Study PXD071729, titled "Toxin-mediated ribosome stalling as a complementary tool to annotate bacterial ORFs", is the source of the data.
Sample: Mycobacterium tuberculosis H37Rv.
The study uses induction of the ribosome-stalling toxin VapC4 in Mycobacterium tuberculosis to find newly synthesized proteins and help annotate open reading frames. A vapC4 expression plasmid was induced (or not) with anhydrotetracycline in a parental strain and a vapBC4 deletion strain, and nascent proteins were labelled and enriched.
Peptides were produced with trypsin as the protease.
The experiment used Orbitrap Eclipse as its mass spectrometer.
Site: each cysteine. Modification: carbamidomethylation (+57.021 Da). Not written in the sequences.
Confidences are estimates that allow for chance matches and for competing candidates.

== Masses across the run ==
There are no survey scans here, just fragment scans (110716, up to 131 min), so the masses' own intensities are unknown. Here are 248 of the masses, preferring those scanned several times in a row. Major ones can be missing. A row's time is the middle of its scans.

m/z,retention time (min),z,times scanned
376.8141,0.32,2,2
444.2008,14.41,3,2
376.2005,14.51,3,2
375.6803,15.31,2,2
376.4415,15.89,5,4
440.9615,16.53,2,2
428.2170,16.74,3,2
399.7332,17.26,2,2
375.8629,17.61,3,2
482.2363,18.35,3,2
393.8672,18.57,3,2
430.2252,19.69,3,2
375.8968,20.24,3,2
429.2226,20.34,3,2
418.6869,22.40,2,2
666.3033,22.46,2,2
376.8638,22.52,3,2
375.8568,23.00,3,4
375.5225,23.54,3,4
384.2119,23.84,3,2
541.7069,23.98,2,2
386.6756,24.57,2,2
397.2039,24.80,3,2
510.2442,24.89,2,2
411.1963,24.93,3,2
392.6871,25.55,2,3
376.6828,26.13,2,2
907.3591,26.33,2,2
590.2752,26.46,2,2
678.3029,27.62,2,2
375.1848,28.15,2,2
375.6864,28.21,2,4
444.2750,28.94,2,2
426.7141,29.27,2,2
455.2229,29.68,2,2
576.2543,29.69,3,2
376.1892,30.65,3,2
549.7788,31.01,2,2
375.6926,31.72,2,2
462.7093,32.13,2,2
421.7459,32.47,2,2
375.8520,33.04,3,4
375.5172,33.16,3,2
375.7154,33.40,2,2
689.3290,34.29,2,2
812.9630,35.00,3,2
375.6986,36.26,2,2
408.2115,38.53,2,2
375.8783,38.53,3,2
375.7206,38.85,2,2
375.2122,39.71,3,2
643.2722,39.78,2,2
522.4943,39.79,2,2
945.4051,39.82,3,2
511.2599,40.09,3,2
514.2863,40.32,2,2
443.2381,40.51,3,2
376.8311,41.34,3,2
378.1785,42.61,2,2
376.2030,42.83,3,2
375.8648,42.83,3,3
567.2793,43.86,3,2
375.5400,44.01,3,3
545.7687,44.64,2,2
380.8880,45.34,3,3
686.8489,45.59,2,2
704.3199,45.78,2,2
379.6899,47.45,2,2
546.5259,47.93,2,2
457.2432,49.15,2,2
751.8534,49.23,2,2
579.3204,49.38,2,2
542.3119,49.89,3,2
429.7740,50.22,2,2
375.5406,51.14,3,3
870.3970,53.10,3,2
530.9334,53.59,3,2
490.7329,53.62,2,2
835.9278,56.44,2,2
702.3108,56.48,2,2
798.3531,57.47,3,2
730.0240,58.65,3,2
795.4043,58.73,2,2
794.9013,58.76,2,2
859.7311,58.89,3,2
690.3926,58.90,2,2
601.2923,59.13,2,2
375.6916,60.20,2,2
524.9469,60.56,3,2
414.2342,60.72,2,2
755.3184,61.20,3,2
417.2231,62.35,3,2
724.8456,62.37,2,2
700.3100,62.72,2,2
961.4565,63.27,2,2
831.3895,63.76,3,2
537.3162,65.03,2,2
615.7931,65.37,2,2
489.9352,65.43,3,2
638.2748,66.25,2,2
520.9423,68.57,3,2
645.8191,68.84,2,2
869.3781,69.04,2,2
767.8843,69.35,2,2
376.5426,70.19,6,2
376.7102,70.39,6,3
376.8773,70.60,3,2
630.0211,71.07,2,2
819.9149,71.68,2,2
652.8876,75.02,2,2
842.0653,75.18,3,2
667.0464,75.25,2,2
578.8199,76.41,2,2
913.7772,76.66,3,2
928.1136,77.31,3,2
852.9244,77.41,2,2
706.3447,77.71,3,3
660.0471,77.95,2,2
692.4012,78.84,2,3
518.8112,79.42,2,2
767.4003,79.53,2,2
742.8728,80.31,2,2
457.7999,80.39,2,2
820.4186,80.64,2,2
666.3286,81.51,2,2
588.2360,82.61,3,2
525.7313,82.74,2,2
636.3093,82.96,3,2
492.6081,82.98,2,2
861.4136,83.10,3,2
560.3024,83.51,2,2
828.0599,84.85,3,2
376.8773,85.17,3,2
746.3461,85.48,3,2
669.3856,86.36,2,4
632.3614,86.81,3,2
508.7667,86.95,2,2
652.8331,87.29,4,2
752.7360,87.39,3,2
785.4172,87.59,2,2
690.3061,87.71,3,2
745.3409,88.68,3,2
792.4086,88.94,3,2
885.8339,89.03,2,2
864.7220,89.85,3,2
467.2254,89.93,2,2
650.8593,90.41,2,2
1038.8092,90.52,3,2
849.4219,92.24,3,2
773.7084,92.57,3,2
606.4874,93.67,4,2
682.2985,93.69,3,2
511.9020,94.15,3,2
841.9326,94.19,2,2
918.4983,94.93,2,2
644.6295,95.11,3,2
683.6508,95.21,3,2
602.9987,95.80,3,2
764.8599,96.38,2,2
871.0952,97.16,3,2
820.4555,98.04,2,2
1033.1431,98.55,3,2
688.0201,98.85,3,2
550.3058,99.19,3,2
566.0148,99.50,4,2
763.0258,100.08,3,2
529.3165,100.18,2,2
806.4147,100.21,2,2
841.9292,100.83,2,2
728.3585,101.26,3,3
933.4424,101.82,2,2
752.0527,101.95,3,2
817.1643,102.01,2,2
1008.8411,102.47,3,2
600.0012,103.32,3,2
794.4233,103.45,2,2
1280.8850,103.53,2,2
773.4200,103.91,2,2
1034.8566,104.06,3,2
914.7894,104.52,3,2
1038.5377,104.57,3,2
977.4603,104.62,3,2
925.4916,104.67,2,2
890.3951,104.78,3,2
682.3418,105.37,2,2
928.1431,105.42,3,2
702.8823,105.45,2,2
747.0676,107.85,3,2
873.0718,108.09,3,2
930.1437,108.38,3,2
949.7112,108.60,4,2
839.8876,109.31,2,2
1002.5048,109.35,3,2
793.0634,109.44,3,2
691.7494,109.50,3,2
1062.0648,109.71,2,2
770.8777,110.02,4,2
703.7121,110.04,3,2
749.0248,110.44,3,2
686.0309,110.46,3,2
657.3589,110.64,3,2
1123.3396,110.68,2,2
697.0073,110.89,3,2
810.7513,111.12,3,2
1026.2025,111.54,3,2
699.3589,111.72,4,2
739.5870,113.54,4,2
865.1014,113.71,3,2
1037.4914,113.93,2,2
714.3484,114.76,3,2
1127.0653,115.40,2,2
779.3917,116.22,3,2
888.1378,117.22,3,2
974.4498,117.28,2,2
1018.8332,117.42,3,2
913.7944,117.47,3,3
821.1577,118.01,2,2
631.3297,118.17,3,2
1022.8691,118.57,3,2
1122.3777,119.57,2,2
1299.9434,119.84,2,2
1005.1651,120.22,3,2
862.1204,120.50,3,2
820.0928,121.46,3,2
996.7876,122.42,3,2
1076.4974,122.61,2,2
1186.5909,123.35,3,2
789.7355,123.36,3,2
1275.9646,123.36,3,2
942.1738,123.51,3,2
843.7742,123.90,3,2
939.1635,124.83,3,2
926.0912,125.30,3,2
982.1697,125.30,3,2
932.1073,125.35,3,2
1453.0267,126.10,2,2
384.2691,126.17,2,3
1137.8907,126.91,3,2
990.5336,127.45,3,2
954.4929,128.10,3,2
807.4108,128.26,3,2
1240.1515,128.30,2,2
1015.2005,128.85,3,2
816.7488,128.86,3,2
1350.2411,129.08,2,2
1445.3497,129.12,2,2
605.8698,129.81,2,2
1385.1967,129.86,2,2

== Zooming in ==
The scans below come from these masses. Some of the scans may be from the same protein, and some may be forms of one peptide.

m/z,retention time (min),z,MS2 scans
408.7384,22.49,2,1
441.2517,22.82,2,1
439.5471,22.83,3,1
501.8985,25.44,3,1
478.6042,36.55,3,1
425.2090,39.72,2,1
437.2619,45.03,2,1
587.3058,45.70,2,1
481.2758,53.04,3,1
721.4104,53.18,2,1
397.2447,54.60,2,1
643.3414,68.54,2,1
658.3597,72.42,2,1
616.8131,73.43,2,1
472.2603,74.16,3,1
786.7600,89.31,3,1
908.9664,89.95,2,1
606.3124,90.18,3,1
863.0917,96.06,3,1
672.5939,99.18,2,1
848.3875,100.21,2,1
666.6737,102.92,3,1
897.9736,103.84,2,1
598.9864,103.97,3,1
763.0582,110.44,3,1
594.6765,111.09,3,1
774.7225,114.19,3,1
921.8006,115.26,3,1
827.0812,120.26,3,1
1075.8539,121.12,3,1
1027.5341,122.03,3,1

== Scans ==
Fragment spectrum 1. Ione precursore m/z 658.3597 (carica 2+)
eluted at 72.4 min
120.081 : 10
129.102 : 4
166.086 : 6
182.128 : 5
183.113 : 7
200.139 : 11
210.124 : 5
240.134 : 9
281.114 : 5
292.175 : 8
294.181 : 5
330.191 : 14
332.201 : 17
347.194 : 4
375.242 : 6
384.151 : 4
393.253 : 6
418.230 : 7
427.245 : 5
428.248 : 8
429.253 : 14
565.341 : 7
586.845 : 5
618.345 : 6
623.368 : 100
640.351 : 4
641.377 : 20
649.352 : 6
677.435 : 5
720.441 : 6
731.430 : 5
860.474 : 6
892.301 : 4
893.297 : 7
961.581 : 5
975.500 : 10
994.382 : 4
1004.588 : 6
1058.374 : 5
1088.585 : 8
Top candidate: QVIDELTVAAEK (prob. 99%)
Assigned peaks:
- y1-H2O+, 129.102
- a2+, 200.139
- b2-H2O+, 210.124
- y3+, 347.194
- y4+, 418.230
- y6+, 618.345
- prec-H2O++, 649.352
- y7+, 731.430
- y8+, 860.474
- y9+, 975.500
- y10+, 1088.585

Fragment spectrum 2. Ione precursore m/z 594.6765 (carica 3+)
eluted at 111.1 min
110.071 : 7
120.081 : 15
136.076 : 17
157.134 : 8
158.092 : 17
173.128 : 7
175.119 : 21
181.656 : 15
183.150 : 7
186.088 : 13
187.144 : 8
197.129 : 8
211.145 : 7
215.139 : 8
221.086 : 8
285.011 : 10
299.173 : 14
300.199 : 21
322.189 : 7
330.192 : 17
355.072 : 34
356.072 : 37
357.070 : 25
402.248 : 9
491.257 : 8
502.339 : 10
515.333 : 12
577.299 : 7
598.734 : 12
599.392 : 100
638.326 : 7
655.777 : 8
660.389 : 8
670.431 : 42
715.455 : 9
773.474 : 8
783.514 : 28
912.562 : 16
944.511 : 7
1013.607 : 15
Top candidate: NAINAATLTELAPTLLR (prob. 99%)
Assigned peaks:
- a2+, 158.092
- y1+, 175.119
- b2+, 186.088
- TL-CO internal, 187.144
- TL-H2O internal, 197.129
- TL internal, 215.139
- b3+, 299.173
- y5++, 300.199
- y4+, 502.339
- y5+, 599.392
- b7-H2O+, 638.326
- y6+, 670.431
- y7+, 783.514
- y8+, 912.562
- y9+, 1013.607

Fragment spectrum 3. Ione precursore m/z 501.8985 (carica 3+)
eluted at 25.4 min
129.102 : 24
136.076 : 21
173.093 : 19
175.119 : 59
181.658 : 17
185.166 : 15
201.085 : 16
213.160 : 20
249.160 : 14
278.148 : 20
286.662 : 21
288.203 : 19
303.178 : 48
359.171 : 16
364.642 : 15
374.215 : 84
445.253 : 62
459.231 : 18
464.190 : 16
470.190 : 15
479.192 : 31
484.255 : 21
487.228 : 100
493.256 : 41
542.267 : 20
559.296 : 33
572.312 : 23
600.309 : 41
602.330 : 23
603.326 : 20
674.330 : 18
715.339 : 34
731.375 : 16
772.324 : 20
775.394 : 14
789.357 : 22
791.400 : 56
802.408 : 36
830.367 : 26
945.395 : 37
Top candidate: SRDQLDDDNAAQR (prob. 99%)
Assigned peaks:
- y1+, 175.119
- y2+, 303.178
- b3+, 359.171
- y3+, 374.215
- y4+, 445.253
- a4+, 459.231
- b4+, 487.228
- y5-NH3+, 542.267
- y5+, 559.296
- a5+, 572.312
- b5+, 600.309
- y6+, 674.330
- b6+, 715.339
- y7-NH3+, 772.324
- y7+, 789.357
- b7+, 830.367
- b8+, 945.395

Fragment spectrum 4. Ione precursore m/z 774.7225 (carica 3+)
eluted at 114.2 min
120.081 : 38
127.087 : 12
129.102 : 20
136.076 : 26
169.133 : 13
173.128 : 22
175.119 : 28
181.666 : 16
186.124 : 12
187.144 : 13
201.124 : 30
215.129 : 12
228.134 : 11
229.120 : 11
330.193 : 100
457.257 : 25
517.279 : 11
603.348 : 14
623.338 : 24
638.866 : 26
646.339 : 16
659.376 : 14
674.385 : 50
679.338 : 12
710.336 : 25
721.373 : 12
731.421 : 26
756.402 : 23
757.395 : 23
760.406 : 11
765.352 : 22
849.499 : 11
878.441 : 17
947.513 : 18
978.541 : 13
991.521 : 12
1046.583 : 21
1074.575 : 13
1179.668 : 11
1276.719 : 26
Top candidate: DLTTGEQVSVSMDSVVAEVISR (prob. 60%)
Assigned peaks:
- y1+, 175.119
- a2+, 201.124
- b2+, 229.120
- y5+, 603.348
- y6+, 674.385
- y10+, 1074.575

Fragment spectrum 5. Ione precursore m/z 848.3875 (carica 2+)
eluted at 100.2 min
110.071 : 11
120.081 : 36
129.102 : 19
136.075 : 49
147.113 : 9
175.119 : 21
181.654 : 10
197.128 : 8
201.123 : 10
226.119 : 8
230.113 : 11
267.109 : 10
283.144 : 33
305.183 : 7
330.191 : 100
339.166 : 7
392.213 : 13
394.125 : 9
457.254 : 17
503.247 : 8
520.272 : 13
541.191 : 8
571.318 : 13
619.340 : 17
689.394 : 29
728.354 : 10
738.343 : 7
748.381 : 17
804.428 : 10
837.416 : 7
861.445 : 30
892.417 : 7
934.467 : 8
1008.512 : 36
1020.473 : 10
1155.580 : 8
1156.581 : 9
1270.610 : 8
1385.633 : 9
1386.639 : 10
Top candidate: FYDDFFGDATTAGIR (prob. 99%)
Assigned peaks:
- imm(F), 120.081
- imm(Y), 136.075
- y1+, 175.119
- TAG internal, 230.113
- a2+, 283.144
- YDD internal, 394.125
- b4+, 541.191
- y7+, 689.394
- y8+, 804.428
- y9+, 861.445
- y10+, 1008.512
- y11+, 1155.580
- y11+ M+1, 1156.581
- y12+, 1270.610
- y13+, 1385.633
- y13+ M+1, 1386.639

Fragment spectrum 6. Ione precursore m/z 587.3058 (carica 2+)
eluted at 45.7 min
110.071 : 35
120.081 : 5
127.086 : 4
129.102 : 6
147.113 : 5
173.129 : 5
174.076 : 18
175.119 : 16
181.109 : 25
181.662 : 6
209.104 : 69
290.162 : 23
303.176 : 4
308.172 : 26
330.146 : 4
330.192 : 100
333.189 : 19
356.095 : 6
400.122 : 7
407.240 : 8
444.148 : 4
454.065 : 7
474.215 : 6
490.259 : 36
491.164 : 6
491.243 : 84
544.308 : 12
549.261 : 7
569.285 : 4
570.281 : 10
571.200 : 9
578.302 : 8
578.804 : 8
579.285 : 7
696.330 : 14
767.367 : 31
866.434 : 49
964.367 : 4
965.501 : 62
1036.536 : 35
Top candidate: HAVVAFTDSAR (prob. 99%)
Assigned peaks:
- imm(H), 110.071
- imm(F), 120.081
- y1+, 175.119
- a2+, 181.109
- b2+, 209.104
- b3-H2O+, 290.162
- b3+, 308.172
- y3+, 333.189
- b4+, 407.240
- b10-H2O++, 491.243
- y5+, 549.261
- prec-H2O++, 578.302
- prec-H2O++ M+1, 578.804
- y6+, 696.330
- y7+, 767.367
- y8+, 866.434
- y9+, 965.501
- y10+, 1036.536

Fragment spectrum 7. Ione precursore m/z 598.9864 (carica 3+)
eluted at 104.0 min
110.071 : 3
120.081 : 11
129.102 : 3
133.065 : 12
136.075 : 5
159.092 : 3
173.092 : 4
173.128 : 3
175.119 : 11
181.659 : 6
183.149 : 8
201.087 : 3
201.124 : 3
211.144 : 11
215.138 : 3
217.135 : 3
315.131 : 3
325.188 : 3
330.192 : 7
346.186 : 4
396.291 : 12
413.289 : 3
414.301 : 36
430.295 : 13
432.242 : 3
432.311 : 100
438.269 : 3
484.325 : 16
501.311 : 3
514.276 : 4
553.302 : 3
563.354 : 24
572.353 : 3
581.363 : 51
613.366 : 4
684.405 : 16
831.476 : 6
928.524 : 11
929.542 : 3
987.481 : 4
Top candidate: AENPLINDPFAEPLVR (prob. 99%)
Assigned peaks:
- imm(F), 120.081
- a2+, 173.092
- y1+, 175.119
- b2+, 201.087
- b3+, 315.131
- y4+, 484.325
- y5+, 613.366
- y6+, 684.405
- y7+, 831.476
- y8+, 928.524

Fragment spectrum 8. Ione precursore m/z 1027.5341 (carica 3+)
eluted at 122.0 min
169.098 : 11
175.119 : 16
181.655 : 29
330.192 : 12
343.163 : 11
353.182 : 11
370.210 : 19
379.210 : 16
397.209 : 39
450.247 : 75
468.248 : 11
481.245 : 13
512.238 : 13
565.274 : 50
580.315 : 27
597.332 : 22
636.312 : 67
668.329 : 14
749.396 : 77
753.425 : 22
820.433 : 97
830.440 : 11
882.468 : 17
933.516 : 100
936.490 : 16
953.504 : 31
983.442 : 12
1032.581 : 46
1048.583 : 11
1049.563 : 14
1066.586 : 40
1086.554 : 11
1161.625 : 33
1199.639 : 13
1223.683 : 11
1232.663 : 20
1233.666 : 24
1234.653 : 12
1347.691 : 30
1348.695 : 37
Top candidate: QLQQVGVEAIGVDDPALDAEVIAIADAGFR (prob. 99%)
Assigned peaks:
- PA internal, 169.098
- y1+, 175.119
- b3-NH3+, 353.182
- b3+, 370.210
- y3+, 379.210
- DPAL internal, 397.209
- y4+, 450.247
- PALDA internal, 468.248
- b4-NH3+, 481.245
- y5+, 565.274
- b5-NH3+, 580.315
- b5+, 597.332
- y6+, 636.312
- y7+, 749.396
- b7+, 753.425
- y8+, 820.433
- b8+, 882.468
- y9+, 933.516
- b9-NH3+, 936.490
- b9+, 953.504
- y10+, 1032.581
- b10-H2O+, 1048.583
- b10-NH3+, 1049.563
- b10+, 1066.586
- y11+, 1161.625
- y12+, 1232.663
- y12+ M+1, 1233.666
- y13+, 1347.691
- y13+ M+1, 1348.695

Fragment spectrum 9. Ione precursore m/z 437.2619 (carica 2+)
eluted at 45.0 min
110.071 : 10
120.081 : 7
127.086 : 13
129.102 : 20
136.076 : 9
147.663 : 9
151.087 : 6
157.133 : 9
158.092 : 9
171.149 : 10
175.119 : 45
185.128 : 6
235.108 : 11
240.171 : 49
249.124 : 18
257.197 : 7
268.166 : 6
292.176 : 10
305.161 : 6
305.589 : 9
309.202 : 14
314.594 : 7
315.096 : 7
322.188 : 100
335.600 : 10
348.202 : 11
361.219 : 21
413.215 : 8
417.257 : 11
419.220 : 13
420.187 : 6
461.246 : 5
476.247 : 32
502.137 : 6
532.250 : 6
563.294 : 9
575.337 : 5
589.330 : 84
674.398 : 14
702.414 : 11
Top candidate: unknown

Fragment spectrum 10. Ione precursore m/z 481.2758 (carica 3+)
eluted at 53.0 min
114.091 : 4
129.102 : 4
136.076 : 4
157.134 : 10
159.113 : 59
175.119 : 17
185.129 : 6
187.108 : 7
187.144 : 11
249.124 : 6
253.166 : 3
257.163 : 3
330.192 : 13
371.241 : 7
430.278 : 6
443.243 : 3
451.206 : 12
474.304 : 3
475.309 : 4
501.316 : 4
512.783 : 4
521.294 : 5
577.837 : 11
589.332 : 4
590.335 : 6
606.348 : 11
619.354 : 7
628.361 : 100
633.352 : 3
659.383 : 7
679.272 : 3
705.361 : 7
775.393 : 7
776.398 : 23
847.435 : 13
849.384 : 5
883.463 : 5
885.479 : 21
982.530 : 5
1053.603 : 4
Top candidate: SVTLRPEGTAGVVR (prob. 99%)
Assigned peaks:
- a2+, 159.113
- y1+, 175.119
- b2+, 187.108
- y2-NH3+, 257.163
- y7++, 330.192
- TLR internal, 371.241
- y4+, 430.278
- y9++, 443.243
- y5+, 501.316
- y10-NH3++, 512.783
- y10++, 521.294
- y11++, 577.837
- y12-H2O++, 619.354
- y12++, 628.361
- y7+, 659.383
- y9+, 885.479

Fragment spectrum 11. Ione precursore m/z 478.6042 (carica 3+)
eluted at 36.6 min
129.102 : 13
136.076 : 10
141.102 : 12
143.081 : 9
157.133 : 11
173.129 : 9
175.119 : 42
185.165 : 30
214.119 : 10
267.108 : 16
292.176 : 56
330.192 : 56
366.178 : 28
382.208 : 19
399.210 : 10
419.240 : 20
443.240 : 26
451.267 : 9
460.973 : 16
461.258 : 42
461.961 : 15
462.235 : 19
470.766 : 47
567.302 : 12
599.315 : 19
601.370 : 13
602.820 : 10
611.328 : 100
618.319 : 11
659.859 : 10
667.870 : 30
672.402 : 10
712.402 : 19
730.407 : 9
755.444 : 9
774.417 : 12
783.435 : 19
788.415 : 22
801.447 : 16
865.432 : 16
Top candidate: VLTVRPSNPASHR (prob. 99%)
Assigned peaks:
- y1+, 175.119
- a2+, 185.165
- y3+, 399.210
- y5+, 567.302
- y11-NH3++, 602.820
- y11++, 611.328
- y12++, 667.870
- y8+, 865.432
Likely co-fragmented peptide: RAEELLAR (2+), giving b5+ 599.315, y5+ 601.370, b6+ 712.402, y6+ 730.407, b7+ 783.435, y7+ 801.447

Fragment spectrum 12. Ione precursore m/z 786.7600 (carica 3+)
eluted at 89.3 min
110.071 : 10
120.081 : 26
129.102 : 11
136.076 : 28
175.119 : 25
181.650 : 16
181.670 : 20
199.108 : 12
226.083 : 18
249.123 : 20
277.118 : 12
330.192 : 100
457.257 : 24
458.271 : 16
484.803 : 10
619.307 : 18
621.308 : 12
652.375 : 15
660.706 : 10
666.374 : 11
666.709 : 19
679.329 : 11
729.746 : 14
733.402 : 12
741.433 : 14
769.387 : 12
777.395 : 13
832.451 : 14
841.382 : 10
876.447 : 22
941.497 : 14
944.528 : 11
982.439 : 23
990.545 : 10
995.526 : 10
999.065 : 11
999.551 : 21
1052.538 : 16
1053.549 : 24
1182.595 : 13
Top candidate: no peptide assigned

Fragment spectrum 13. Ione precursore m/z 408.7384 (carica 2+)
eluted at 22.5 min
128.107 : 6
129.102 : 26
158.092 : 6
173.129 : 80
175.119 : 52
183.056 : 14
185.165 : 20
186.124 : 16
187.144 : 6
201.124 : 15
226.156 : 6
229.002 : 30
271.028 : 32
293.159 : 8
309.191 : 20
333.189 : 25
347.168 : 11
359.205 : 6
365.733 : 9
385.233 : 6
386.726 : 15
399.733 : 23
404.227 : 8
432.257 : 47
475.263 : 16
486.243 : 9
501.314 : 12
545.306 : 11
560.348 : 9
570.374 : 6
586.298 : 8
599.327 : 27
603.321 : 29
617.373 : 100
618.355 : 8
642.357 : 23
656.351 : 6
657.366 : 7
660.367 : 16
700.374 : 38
Top candidate: no reliable match

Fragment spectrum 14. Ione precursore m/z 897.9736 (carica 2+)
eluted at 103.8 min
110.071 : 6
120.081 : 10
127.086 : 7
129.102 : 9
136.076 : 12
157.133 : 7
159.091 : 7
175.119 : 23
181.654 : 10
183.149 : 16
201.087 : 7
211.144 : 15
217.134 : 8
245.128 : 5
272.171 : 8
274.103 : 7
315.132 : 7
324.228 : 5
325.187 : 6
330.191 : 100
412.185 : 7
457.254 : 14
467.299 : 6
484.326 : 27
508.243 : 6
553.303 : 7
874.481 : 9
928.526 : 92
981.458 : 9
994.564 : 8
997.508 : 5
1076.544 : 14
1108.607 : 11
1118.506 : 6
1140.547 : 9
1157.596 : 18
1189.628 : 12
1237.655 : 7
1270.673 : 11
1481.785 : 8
Same neutral mass as scan 7, at another charge and at about the same time. The peaks in common include that scan's b2+, b3+, y1+, y4+ and y8+.
Top candidate: AENPLINDPFAEPLVR (prob. 99%)
Assigned peaks:
- imm(F), 120.081
- y1+, 175.119
- b2+, 201.087
- b3+, 315.132
- PLI internal, 324.228
- NPL internal, 325.187
- b4+, 412.185
- y4-NH3+, 467.299
- y4+, 484.326
- b5-NH3+, 508.243
- y8+, 928.526
- y10+, 1157.596
- y11+, 1270.673

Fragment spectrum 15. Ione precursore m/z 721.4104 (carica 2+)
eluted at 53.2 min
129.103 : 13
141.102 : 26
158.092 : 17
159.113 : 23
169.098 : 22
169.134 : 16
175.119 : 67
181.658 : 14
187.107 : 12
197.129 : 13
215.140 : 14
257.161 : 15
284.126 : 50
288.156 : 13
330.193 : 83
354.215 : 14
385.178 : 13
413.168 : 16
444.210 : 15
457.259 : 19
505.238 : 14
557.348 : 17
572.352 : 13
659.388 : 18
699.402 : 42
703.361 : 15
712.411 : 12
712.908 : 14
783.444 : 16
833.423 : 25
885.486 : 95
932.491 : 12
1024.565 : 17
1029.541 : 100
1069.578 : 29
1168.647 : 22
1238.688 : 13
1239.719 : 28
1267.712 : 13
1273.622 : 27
The same neutral mass as scan 10, at another charge and at about the same time. Recurring here: that scan's b2+, y1+, y7+, y7++ and y9+.
Top candidate: SVTLRPEGTAGVVR (prob. 99%)
Assigned peaks:
- y1-NH3+, 158.092
- a2+, 159.113
- b2-H2O+, 169.098
- y1+, 175.119
- b2+, 187.107
- TL-H2O internal, 197.129
- TL internal, 215.140
- y2-NH3+, 257.161
- PEG internal, 284.126
- b3+, 288.156
- y7++, 330.193
- PEGT internal, 385.178
- b5+, 557.348
- y7+, 659.388
- prec-H2O++, 712.411
- prec-NH3++, 712.908
- b7+, 783.444
- y9+, 885.486
- y10-NH3+, 1024.565
- b11+, 1069.578
- b12+, 1168.647
- y12-NH3+, 1238.688
- a13+, 1239.719
- b13+, 1267.712

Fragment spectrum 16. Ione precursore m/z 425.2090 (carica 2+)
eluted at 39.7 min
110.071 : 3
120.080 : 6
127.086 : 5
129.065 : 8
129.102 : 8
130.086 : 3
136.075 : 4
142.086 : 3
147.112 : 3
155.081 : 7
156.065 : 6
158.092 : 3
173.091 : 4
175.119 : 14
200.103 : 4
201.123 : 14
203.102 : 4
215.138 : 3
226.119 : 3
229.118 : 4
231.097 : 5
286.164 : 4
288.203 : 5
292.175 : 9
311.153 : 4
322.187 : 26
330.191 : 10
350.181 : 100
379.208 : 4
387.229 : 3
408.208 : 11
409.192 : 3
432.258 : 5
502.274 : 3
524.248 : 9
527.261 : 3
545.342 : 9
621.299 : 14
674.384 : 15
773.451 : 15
Top candidate: VEPSDFR (prob. 95%)
Assigned peaks:
- imm(F), 120.080
- y1-NH3+, 158.092
- y1+, 175.119
- a2+, 201.123
- b2+, 229.118
- y5++, 311.153
- y2+, 322.187
- y4+, 524.248
- y5+, 621.299

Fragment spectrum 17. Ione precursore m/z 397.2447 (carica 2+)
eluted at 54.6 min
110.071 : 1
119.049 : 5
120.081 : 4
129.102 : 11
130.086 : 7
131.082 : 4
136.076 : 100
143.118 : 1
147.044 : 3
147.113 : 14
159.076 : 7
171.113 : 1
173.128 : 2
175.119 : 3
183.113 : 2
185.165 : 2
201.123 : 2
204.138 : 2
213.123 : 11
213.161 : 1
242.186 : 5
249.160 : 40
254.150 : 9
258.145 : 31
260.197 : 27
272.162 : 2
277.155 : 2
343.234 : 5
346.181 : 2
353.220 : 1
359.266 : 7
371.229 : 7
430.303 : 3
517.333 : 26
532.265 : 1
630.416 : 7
Top candidate: YISAVLK (prob. 99%)
Assigned peaks:
- y1-H2O+, 129.102
- y1-NH3+, 130.086
- SA-CO internal, 131.082
- imm(Y), 136.076
- AV-CO internal, 143.118
- y1+, 147.113
- SA internal, 159.076
- AV internal, 171.113
- IS-CO internal, 173.128
- IS-H2O internal, 183.113
- VL-CO internal, 185.165
- IS internal, 201.123
- VL internal, 213.161
- y2-H2O+, 242.186
- a2+, 249.160
- ISA-H2O internal, 254.150
- SAV internal, 258.145
- y2+, 260.197
- ISA internal, 272.162
- b2+, 277.155
- y3+, 359.266
- ISAV internal, 371.229
- y4+, 430.303
- y5+, 517.333
- y6+, 630.416

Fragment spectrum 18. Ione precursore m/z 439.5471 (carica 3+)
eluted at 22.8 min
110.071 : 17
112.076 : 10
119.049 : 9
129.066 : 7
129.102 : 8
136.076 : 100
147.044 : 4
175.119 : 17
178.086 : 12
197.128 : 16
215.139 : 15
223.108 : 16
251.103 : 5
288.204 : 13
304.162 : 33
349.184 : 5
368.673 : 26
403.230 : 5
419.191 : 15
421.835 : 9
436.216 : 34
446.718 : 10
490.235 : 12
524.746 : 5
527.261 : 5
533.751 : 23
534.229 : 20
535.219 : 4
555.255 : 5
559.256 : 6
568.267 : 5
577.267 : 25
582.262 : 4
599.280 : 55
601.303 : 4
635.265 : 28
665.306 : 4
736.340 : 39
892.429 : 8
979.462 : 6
Top candidate: GVFGGVSGSGSGGYK isolated at M+1 (prob. 35%)
Assigned peaks:
- a2+, 129.102
- imm(Y), 136.076
- b3+, 304.162
- y3-H2O+, 349.184
- y6+, 568.267
- b11+, 892.429

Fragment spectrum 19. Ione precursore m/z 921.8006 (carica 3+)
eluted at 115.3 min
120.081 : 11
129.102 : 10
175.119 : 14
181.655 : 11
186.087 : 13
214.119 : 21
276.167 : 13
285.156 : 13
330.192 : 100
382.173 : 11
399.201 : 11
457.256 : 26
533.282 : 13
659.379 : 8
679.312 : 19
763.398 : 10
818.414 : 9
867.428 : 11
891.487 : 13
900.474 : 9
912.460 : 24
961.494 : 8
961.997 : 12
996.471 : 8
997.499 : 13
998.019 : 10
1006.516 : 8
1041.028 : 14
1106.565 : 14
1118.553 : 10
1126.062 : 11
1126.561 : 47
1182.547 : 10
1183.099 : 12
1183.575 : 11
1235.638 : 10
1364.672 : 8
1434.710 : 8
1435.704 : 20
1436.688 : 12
Top candidate: VNANIGNSAVTSSIAEEVDKMVWATR isolated at M+1 (prob. 90%)
Assigned peaks:
- y1+, 175.119
- b2+, 214.119
- y2+, 276.167
- b3+, 285.156
- b4-NH3+, 382.173
- b4+, 399.201
- y4+, 533.282
- y6+, 763.398
- y7+, 891.487
- y17++, 961.494
- y17++ M+1, 961.997
- y8+, 1006.516
- b22-H2O++, 1106.565
- y21++, 1126.062
- y21++ M+1, 1126.561
- y12+, 1434.710
- y12+ M+1, 1435.704

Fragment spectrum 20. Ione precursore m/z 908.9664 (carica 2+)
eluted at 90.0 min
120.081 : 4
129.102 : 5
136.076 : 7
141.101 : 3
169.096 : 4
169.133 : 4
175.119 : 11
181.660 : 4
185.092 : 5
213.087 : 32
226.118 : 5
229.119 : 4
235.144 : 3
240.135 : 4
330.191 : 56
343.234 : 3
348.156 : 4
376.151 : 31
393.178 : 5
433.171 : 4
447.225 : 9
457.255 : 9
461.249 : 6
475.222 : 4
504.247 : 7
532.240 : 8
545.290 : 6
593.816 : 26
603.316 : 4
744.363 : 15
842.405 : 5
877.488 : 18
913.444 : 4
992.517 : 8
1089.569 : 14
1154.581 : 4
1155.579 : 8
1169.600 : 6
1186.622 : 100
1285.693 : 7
Top candidate: GVPDYVPPDSAQFVAVR (prob. 90%)
Assigned peaks:
- imm(F), 120.081
- a2+, 129.102
- imm(Y), 136.076
- y1+, 175.119
- PD-CO internal, 185.092
- PD internal, 213.087
- PDY internal, 376.151
- VPDY internal, 475.222
- a5+, 504.247
- b5+, 532.240
- y10++, 545.290
- y11++, 593.816
- y8+, 877.488
- y9+, 992.517
- y10+, 1089.569
- y11-NH3+, 1169.600
- y11+, 1186.622
- y12+, 1285.693

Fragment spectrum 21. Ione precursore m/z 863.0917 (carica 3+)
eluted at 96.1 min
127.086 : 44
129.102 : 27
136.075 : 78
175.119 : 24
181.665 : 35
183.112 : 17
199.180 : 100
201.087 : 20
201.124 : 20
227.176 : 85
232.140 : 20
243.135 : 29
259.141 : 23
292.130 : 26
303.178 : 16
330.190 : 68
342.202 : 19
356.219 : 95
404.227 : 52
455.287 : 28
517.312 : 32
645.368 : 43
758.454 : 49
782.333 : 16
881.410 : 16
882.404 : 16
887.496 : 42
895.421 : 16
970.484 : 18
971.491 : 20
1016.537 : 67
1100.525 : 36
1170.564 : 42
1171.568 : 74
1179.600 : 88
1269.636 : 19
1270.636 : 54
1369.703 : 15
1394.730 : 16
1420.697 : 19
Top candidate: no reliable match
A peptide near this m/z would explain some peaks: LLEVVAESDEHLLEK (2+), giving b2+ 227.176, b3+ 356.219, b4+ 455.287, y8+ 970.484, y10+ 1170.564, y11+ 1269.636

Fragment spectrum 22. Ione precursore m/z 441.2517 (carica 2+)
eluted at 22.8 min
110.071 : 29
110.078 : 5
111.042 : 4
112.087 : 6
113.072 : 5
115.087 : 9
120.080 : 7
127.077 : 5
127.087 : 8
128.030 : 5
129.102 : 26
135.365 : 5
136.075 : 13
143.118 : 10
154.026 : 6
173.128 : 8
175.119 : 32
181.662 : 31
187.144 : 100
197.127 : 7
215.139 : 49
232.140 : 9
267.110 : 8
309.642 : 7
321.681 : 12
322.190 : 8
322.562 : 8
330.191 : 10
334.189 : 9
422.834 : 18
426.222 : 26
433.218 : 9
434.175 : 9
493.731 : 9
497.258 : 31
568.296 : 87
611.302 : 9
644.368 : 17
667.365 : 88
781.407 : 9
Top candidate: TLVAAGHGR (prob. 99%)
Assigned peaks:
- imm(H), 110.071
- imm(R-NH3), 112.087
- y1+, 175.119
- a2+, 187.144
- b2-H2O+, 197.127
- b2+, 215.139
- y2+, 232.140
- y7++, 334.189
- y4+, 426.222
- y5+, 497.258
- y6+, 568.296
- y7+, 667.365

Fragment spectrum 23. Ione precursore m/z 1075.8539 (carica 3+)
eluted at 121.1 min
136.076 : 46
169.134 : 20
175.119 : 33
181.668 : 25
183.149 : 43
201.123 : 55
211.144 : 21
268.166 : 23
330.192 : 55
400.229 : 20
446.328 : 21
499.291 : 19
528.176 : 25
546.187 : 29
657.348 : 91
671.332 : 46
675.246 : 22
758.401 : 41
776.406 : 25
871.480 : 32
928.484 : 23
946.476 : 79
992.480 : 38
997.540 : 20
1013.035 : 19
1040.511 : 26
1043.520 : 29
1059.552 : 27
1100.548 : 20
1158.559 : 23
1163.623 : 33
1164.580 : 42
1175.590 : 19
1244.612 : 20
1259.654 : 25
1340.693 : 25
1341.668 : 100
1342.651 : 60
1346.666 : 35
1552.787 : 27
Top candidate: SLANIFDEYTADLGYPLPSNGDLTPWAQR isolated at M+1 (prob. 70%); else SLANIFDEYTADLGYPLPSN(deam)GDLTPWAQR (prob. 15%)
Either deamidation, or the instrument picked a heavier isotope.
Assigned peaks, assuming the first:
- imm(Y), 136.076
- y1+, 175.119
- b2+, 201.123
- b5+, 499.291
- y5+, 657.348
- y12++, 671.332
- y6+, 758.401
- y14++, 776.406
- y7+, 871.480
- y9+, 1043.520
- y11+, 1244.612
- y12+, 1341.668

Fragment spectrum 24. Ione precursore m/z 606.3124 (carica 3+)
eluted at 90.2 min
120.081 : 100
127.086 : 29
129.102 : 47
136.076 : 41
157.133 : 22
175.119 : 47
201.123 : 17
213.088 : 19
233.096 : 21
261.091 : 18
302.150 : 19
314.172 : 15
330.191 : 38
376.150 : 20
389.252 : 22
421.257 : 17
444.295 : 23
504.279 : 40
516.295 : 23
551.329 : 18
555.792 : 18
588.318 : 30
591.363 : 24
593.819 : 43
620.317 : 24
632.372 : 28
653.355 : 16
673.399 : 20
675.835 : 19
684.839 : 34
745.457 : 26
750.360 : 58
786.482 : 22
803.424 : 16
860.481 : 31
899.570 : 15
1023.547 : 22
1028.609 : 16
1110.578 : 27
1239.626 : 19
Top candidate: GVPDYVPPDSAQFVAVR (prob. 90%)
Assigned peaks:
- imm(F), 120.081
- a2+, 129.102
- imm(Y), 136.076
- y1+, 175.119
- PDY internal, 376.150
- y4+, 444.295
- y5+, 591.363
- y11++, 593.819
Likely co-fragmented peptide: AIEILQTGVIR (2+), giving b3+ 314.172, y6+ 673.399, y7+ 786.482, y8+ 899.570, y9+ 1028.609

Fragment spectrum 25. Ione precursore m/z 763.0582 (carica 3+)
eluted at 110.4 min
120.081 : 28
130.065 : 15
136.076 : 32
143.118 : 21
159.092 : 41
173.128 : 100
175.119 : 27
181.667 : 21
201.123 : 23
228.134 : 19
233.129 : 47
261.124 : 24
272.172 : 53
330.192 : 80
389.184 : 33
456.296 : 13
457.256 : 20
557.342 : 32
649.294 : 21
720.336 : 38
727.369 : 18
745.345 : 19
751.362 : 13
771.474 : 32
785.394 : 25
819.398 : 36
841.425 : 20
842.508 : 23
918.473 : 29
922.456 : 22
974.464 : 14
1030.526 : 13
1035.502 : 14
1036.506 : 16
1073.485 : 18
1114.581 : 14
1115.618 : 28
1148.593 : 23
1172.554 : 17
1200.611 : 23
Top candidate: SGLSADDVAQEVCLATITALPR (prob. 90%)
Assigned peaks:
- y1+, 175.119
- y2+, 272.172
- y4+, 456.296
- y5+, 557.342
- b8+, 745.345
- y7+, 771.474
- y8+, 842.508
- b11+, 1073.485
- y10+, 1115.618
- b12+, 1172.554

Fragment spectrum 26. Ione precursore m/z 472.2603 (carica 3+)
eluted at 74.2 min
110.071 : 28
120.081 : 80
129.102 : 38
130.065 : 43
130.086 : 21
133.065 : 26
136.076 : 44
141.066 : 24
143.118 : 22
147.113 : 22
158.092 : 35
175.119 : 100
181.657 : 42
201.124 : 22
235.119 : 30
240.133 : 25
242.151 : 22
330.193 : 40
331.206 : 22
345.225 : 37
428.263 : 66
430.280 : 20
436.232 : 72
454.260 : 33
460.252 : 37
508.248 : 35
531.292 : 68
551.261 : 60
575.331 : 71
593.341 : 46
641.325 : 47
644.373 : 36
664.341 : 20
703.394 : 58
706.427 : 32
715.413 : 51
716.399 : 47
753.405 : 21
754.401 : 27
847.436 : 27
Top candidate: ASVVNTQALADVAR (prob. 90%)
Assigned peaks:
- b2-H2O+, 141.066
- y1-NH3+, 158.092
- y1+, 175.119
- b3-H2O+, 240.133
- y3+, 345.225
- y4+, 460.252
- y5+, 531.292
- y6+, 644.373
- y7+, 715.413

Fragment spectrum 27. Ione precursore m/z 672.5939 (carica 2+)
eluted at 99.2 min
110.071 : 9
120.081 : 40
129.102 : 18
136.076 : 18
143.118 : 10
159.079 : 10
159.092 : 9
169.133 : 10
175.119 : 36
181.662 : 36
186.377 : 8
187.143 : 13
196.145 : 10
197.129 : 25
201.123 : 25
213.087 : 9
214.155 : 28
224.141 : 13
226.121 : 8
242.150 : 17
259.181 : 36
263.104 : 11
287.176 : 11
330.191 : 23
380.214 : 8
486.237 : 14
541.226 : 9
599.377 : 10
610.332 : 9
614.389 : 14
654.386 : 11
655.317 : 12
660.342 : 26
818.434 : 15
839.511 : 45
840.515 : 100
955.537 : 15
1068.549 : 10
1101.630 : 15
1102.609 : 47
Top candidate: none found

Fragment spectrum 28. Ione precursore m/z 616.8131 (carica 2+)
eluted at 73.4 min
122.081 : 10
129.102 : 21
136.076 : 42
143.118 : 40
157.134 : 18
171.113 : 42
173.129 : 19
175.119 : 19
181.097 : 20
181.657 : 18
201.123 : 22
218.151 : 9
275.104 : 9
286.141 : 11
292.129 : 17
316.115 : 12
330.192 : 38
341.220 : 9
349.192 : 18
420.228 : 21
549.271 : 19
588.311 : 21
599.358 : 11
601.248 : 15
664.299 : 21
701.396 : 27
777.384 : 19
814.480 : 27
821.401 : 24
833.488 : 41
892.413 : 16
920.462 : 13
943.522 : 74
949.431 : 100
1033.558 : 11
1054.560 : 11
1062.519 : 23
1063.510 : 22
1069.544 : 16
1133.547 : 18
Top candidate: VAIGDIDEAMAK (prob. 99%)
Assigned peaks:
- y1-H2O+, 129.102
- a2+, 143.118
- b2+, 171.113
- y2-NH3+, 201.123
- y2+, 218.151
- IGD internal, 286.141
- DEA internal, 316.115
- b4+, 341.220
- y3+, 349.192
- y4+, 420.228
- y5+, 549.271
- y6+, 664.299
- y7+, 777.384
- y8+, 892.413
- y9+, 949.431
- y10+, 1062.519
- y11+, 1133.547

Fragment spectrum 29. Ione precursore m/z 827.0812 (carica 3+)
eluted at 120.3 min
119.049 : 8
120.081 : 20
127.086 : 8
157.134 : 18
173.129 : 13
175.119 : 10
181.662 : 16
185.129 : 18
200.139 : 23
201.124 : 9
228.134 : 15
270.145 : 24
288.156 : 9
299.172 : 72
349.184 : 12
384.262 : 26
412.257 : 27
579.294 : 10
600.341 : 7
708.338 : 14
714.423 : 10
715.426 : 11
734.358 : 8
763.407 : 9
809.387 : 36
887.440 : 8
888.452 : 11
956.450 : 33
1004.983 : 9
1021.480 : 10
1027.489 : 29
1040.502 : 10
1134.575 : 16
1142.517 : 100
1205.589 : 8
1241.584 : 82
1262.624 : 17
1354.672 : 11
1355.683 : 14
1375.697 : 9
Top candidate: SSILADGMESLLGAIYLQHGM(ox)EK (prob. 90%)
Assigned peaks:
- b3-H2O+, 270.145
- b3+, 288.156
- y8+, 1021.480
- y9+, 1134.575
- y10+, 1205.589
- y11+, 1262.624
- y12+, 1375.697
Likely co-fragmented peptide: ALNIVDAFTEMVSSR (2+), giving y1+ 175.119, b2+ 185.129, b3+ 299.172, y3+ 349.184, b4+ 412.257, y5+ 579.294, y6+ 708.338, y7+ 809.387, y8+ 956.450, y9+ 1027.489, y10+ 1142.517, y11+ 1241.584, y12+ 1354.672

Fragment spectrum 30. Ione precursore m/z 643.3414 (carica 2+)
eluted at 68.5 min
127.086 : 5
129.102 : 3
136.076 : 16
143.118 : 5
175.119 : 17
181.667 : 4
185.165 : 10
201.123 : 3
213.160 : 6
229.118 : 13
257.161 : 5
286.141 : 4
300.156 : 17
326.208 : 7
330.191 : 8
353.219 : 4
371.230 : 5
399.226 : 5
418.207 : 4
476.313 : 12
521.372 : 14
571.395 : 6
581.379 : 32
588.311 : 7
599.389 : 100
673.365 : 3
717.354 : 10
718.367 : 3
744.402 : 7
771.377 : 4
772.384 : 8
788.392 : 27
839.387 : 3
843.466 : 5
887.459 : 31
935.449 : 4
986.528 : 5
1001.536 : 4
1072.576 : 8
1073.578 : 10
Top candidate: LDAVVAEAVAGDR (prob. 99%)
Assigned peaks:
- y1+, 175.119
- a2+, 201.123
- b2+, 229.118
- DAV internal, 286.141
- b3+, 300.156
- b4+, 399.226
- y4+, 418.207
- y6+, 588.311
- y7+, 717.354
- y8+, 788.392
- y9+, 887.459
- y10+, 986.528
Likely co-fragmented peptide: VIASAVAEGLQAR (2+), giving b2+ 213.160, b4+ 371.230, y6+ 673.365, y7+ 744.402, y8+ 843.466, y10+ 1001.536, y11+ 1072.576

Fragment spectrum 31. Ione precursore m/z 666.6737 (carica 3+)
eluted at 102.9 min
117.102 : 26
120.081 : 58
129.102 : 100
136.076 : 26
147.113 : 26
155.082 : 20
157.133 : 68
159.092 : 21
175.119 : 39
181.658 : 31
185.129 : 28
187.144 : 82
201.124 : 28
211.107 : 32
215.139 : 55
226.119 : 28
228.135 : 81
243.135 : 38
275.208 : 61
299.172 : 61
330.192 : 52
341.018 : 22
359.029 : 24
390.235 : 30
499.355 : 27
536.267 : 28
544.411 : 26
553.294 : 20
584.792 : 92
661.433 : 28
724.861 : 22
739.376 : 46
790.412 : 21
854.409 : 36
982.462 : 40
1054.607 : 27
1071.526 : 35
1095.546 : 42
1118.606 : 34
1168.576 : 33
Top candidate: ELFAAQGLPPFADDHITR (prob. 60%)
Assigned peaks:
- imm(F), 120.081
- y1+, 175.119
- a2+, 215.139
- b2+, 243.135
- y9++, 536.267
- y10++, 584.792
- y9+, 1071.526
- y10+, 1168.576
Likely co-fragmented peptide: VQALEEANNDLENKIQDWYDKK (4+), giving y1+ 147.113, b2+ 228.135, y2+ 275.208, b3+ 299.172, y3+ 390.235, y5+ 739.376, y6+ 854.409, y7+ 982.462, y8+ 1095.546

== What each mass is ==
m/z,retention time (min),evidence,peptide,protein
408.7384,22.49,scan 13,unlabelled,-
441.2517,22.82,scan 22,TLVAAGHGR,thiO
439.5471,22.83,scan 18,GVFGGVSGSGSGGYK isolated at M+1 (only a guess),-
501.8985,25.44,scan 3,SRDQLDDDNAAQR,eccA2
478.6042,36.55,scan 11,VLTVRPSNPASHR,ung
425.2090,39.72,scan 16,VEPSDFR,Hydrolase (O06381)
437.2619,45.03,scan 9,unlabelled,-
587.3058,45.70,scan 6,HAVVAFTDSAR,Probable short-chain type dehydrogenase (P95150)
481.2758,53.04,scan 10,SVTLRPEGTAGVVR,hisS
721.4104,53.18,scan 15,SVTLRPEGTAGVVR,hisS
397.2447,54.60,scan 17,YISAVLK,Rv3399 (or a close relative)
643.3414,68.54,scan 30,LDAVVAEAVAGDR,sigD
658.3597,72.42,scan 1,QVIDELTVAAEK,Hydrolase (O06381)
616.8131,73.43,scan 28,VAIGDIDEAMAK,Probable short-chain type dehydrogenase (P95150)
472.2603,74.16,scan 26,ASVVNTQALADVAR,rnc
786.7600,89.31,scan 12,unlabelled,-
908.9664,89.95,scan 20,GVPDYVPPDSAQFVAVR,hisS
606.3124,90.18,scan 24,GVPDYVPPDSAQFVAVR,hisS
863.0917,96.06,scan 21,unlabelled,-
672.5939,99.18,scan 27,unlabelled,-
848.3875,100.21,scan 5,FYDDFFGDATTAGIR,Rv3399 (or a close relative)
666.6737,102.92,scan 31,ELFAAQGLPPFADDHITR (uncertain),"Rv3399, if the peptide is right"
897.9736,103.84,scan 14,AENPLINDPFAEPLVR,Rv3399 (or a close relative)
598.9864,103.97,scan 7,AENPLINDPFAEPLVR,Rv3399 (or a close relative)
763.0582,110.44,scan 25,SGLSADDVAQEVCLATITALPR,sigD
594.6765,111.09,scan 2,NAINAATLTELAPTLLR,echA10
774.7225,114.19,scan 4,DLTTGEQVSVSMDSVVAEVISR (uncertain),"hisS, if the peptide is right"
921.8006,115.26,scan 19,VNANIGNSAVTSSIAEEVDKMVWATR isolated at M+1,thiC
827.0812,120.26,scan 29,SSILADGMESLLGAIYLQHGM(ox)EK,rnc
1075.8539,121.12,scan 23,SLANIFDEYTADLGYPLPSNGDLTPWAQR isolated at M+1 (uncertain),ung
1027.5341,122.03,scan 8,QLQQVGVEAIGVDDPALDAEVIAIADAGFR,hisS

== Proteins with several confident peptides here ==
- Scans 1 and 16: 2 peptides of Hydrolase (Rv3626c, O06381). These scans cover residues 39-50 and 151-157 of its 350 residues.
- Scans 5, 7, 14 and 17: 3 peptides of Putative S-adenosyl-L-methionine-dependent methyltransferase Rv3399 (Rv3399, P9WFH1). These scans cover residues 74-89, 129-143 and 342-348 of its 348 residues. Each could also come from a close relative. Scan 31 may belong here too.
- Scans 6 and 28: 2 peptides of Probable short-chain type dehydrogenase (Rv1865c, P95150). These scans cover residues 44-55 and 167-177 of its 286 residues.
- Scans 8, 10, 15, 20 and 24: 3 peptides of Histidine--tRNA ligase (hisS, P9WFV5). These scans cover residues 12-28, 79-92 and 127-156 of its 423 residues. Scan 4 may belong here too.
- Scans 11 and 23: 2 peptides of Uracil-DNA glycosylase (ung, P9WFQ9). These scans cover residues 93-121 and 129-141 of its 227 residues.
- Scans 25 and 30: 2 peptides of ECF RNA polymerase sigma factor SigD (sigD, P9WGG9). These scans cover residues 29-41 and 69-90 of its 212 residues.
- Scans 26 and 29: 2 peptides of Ribonuclease 3 (rnc, P9WH03). These scans cover residues 76-89 and 115-137 of its 240 residues.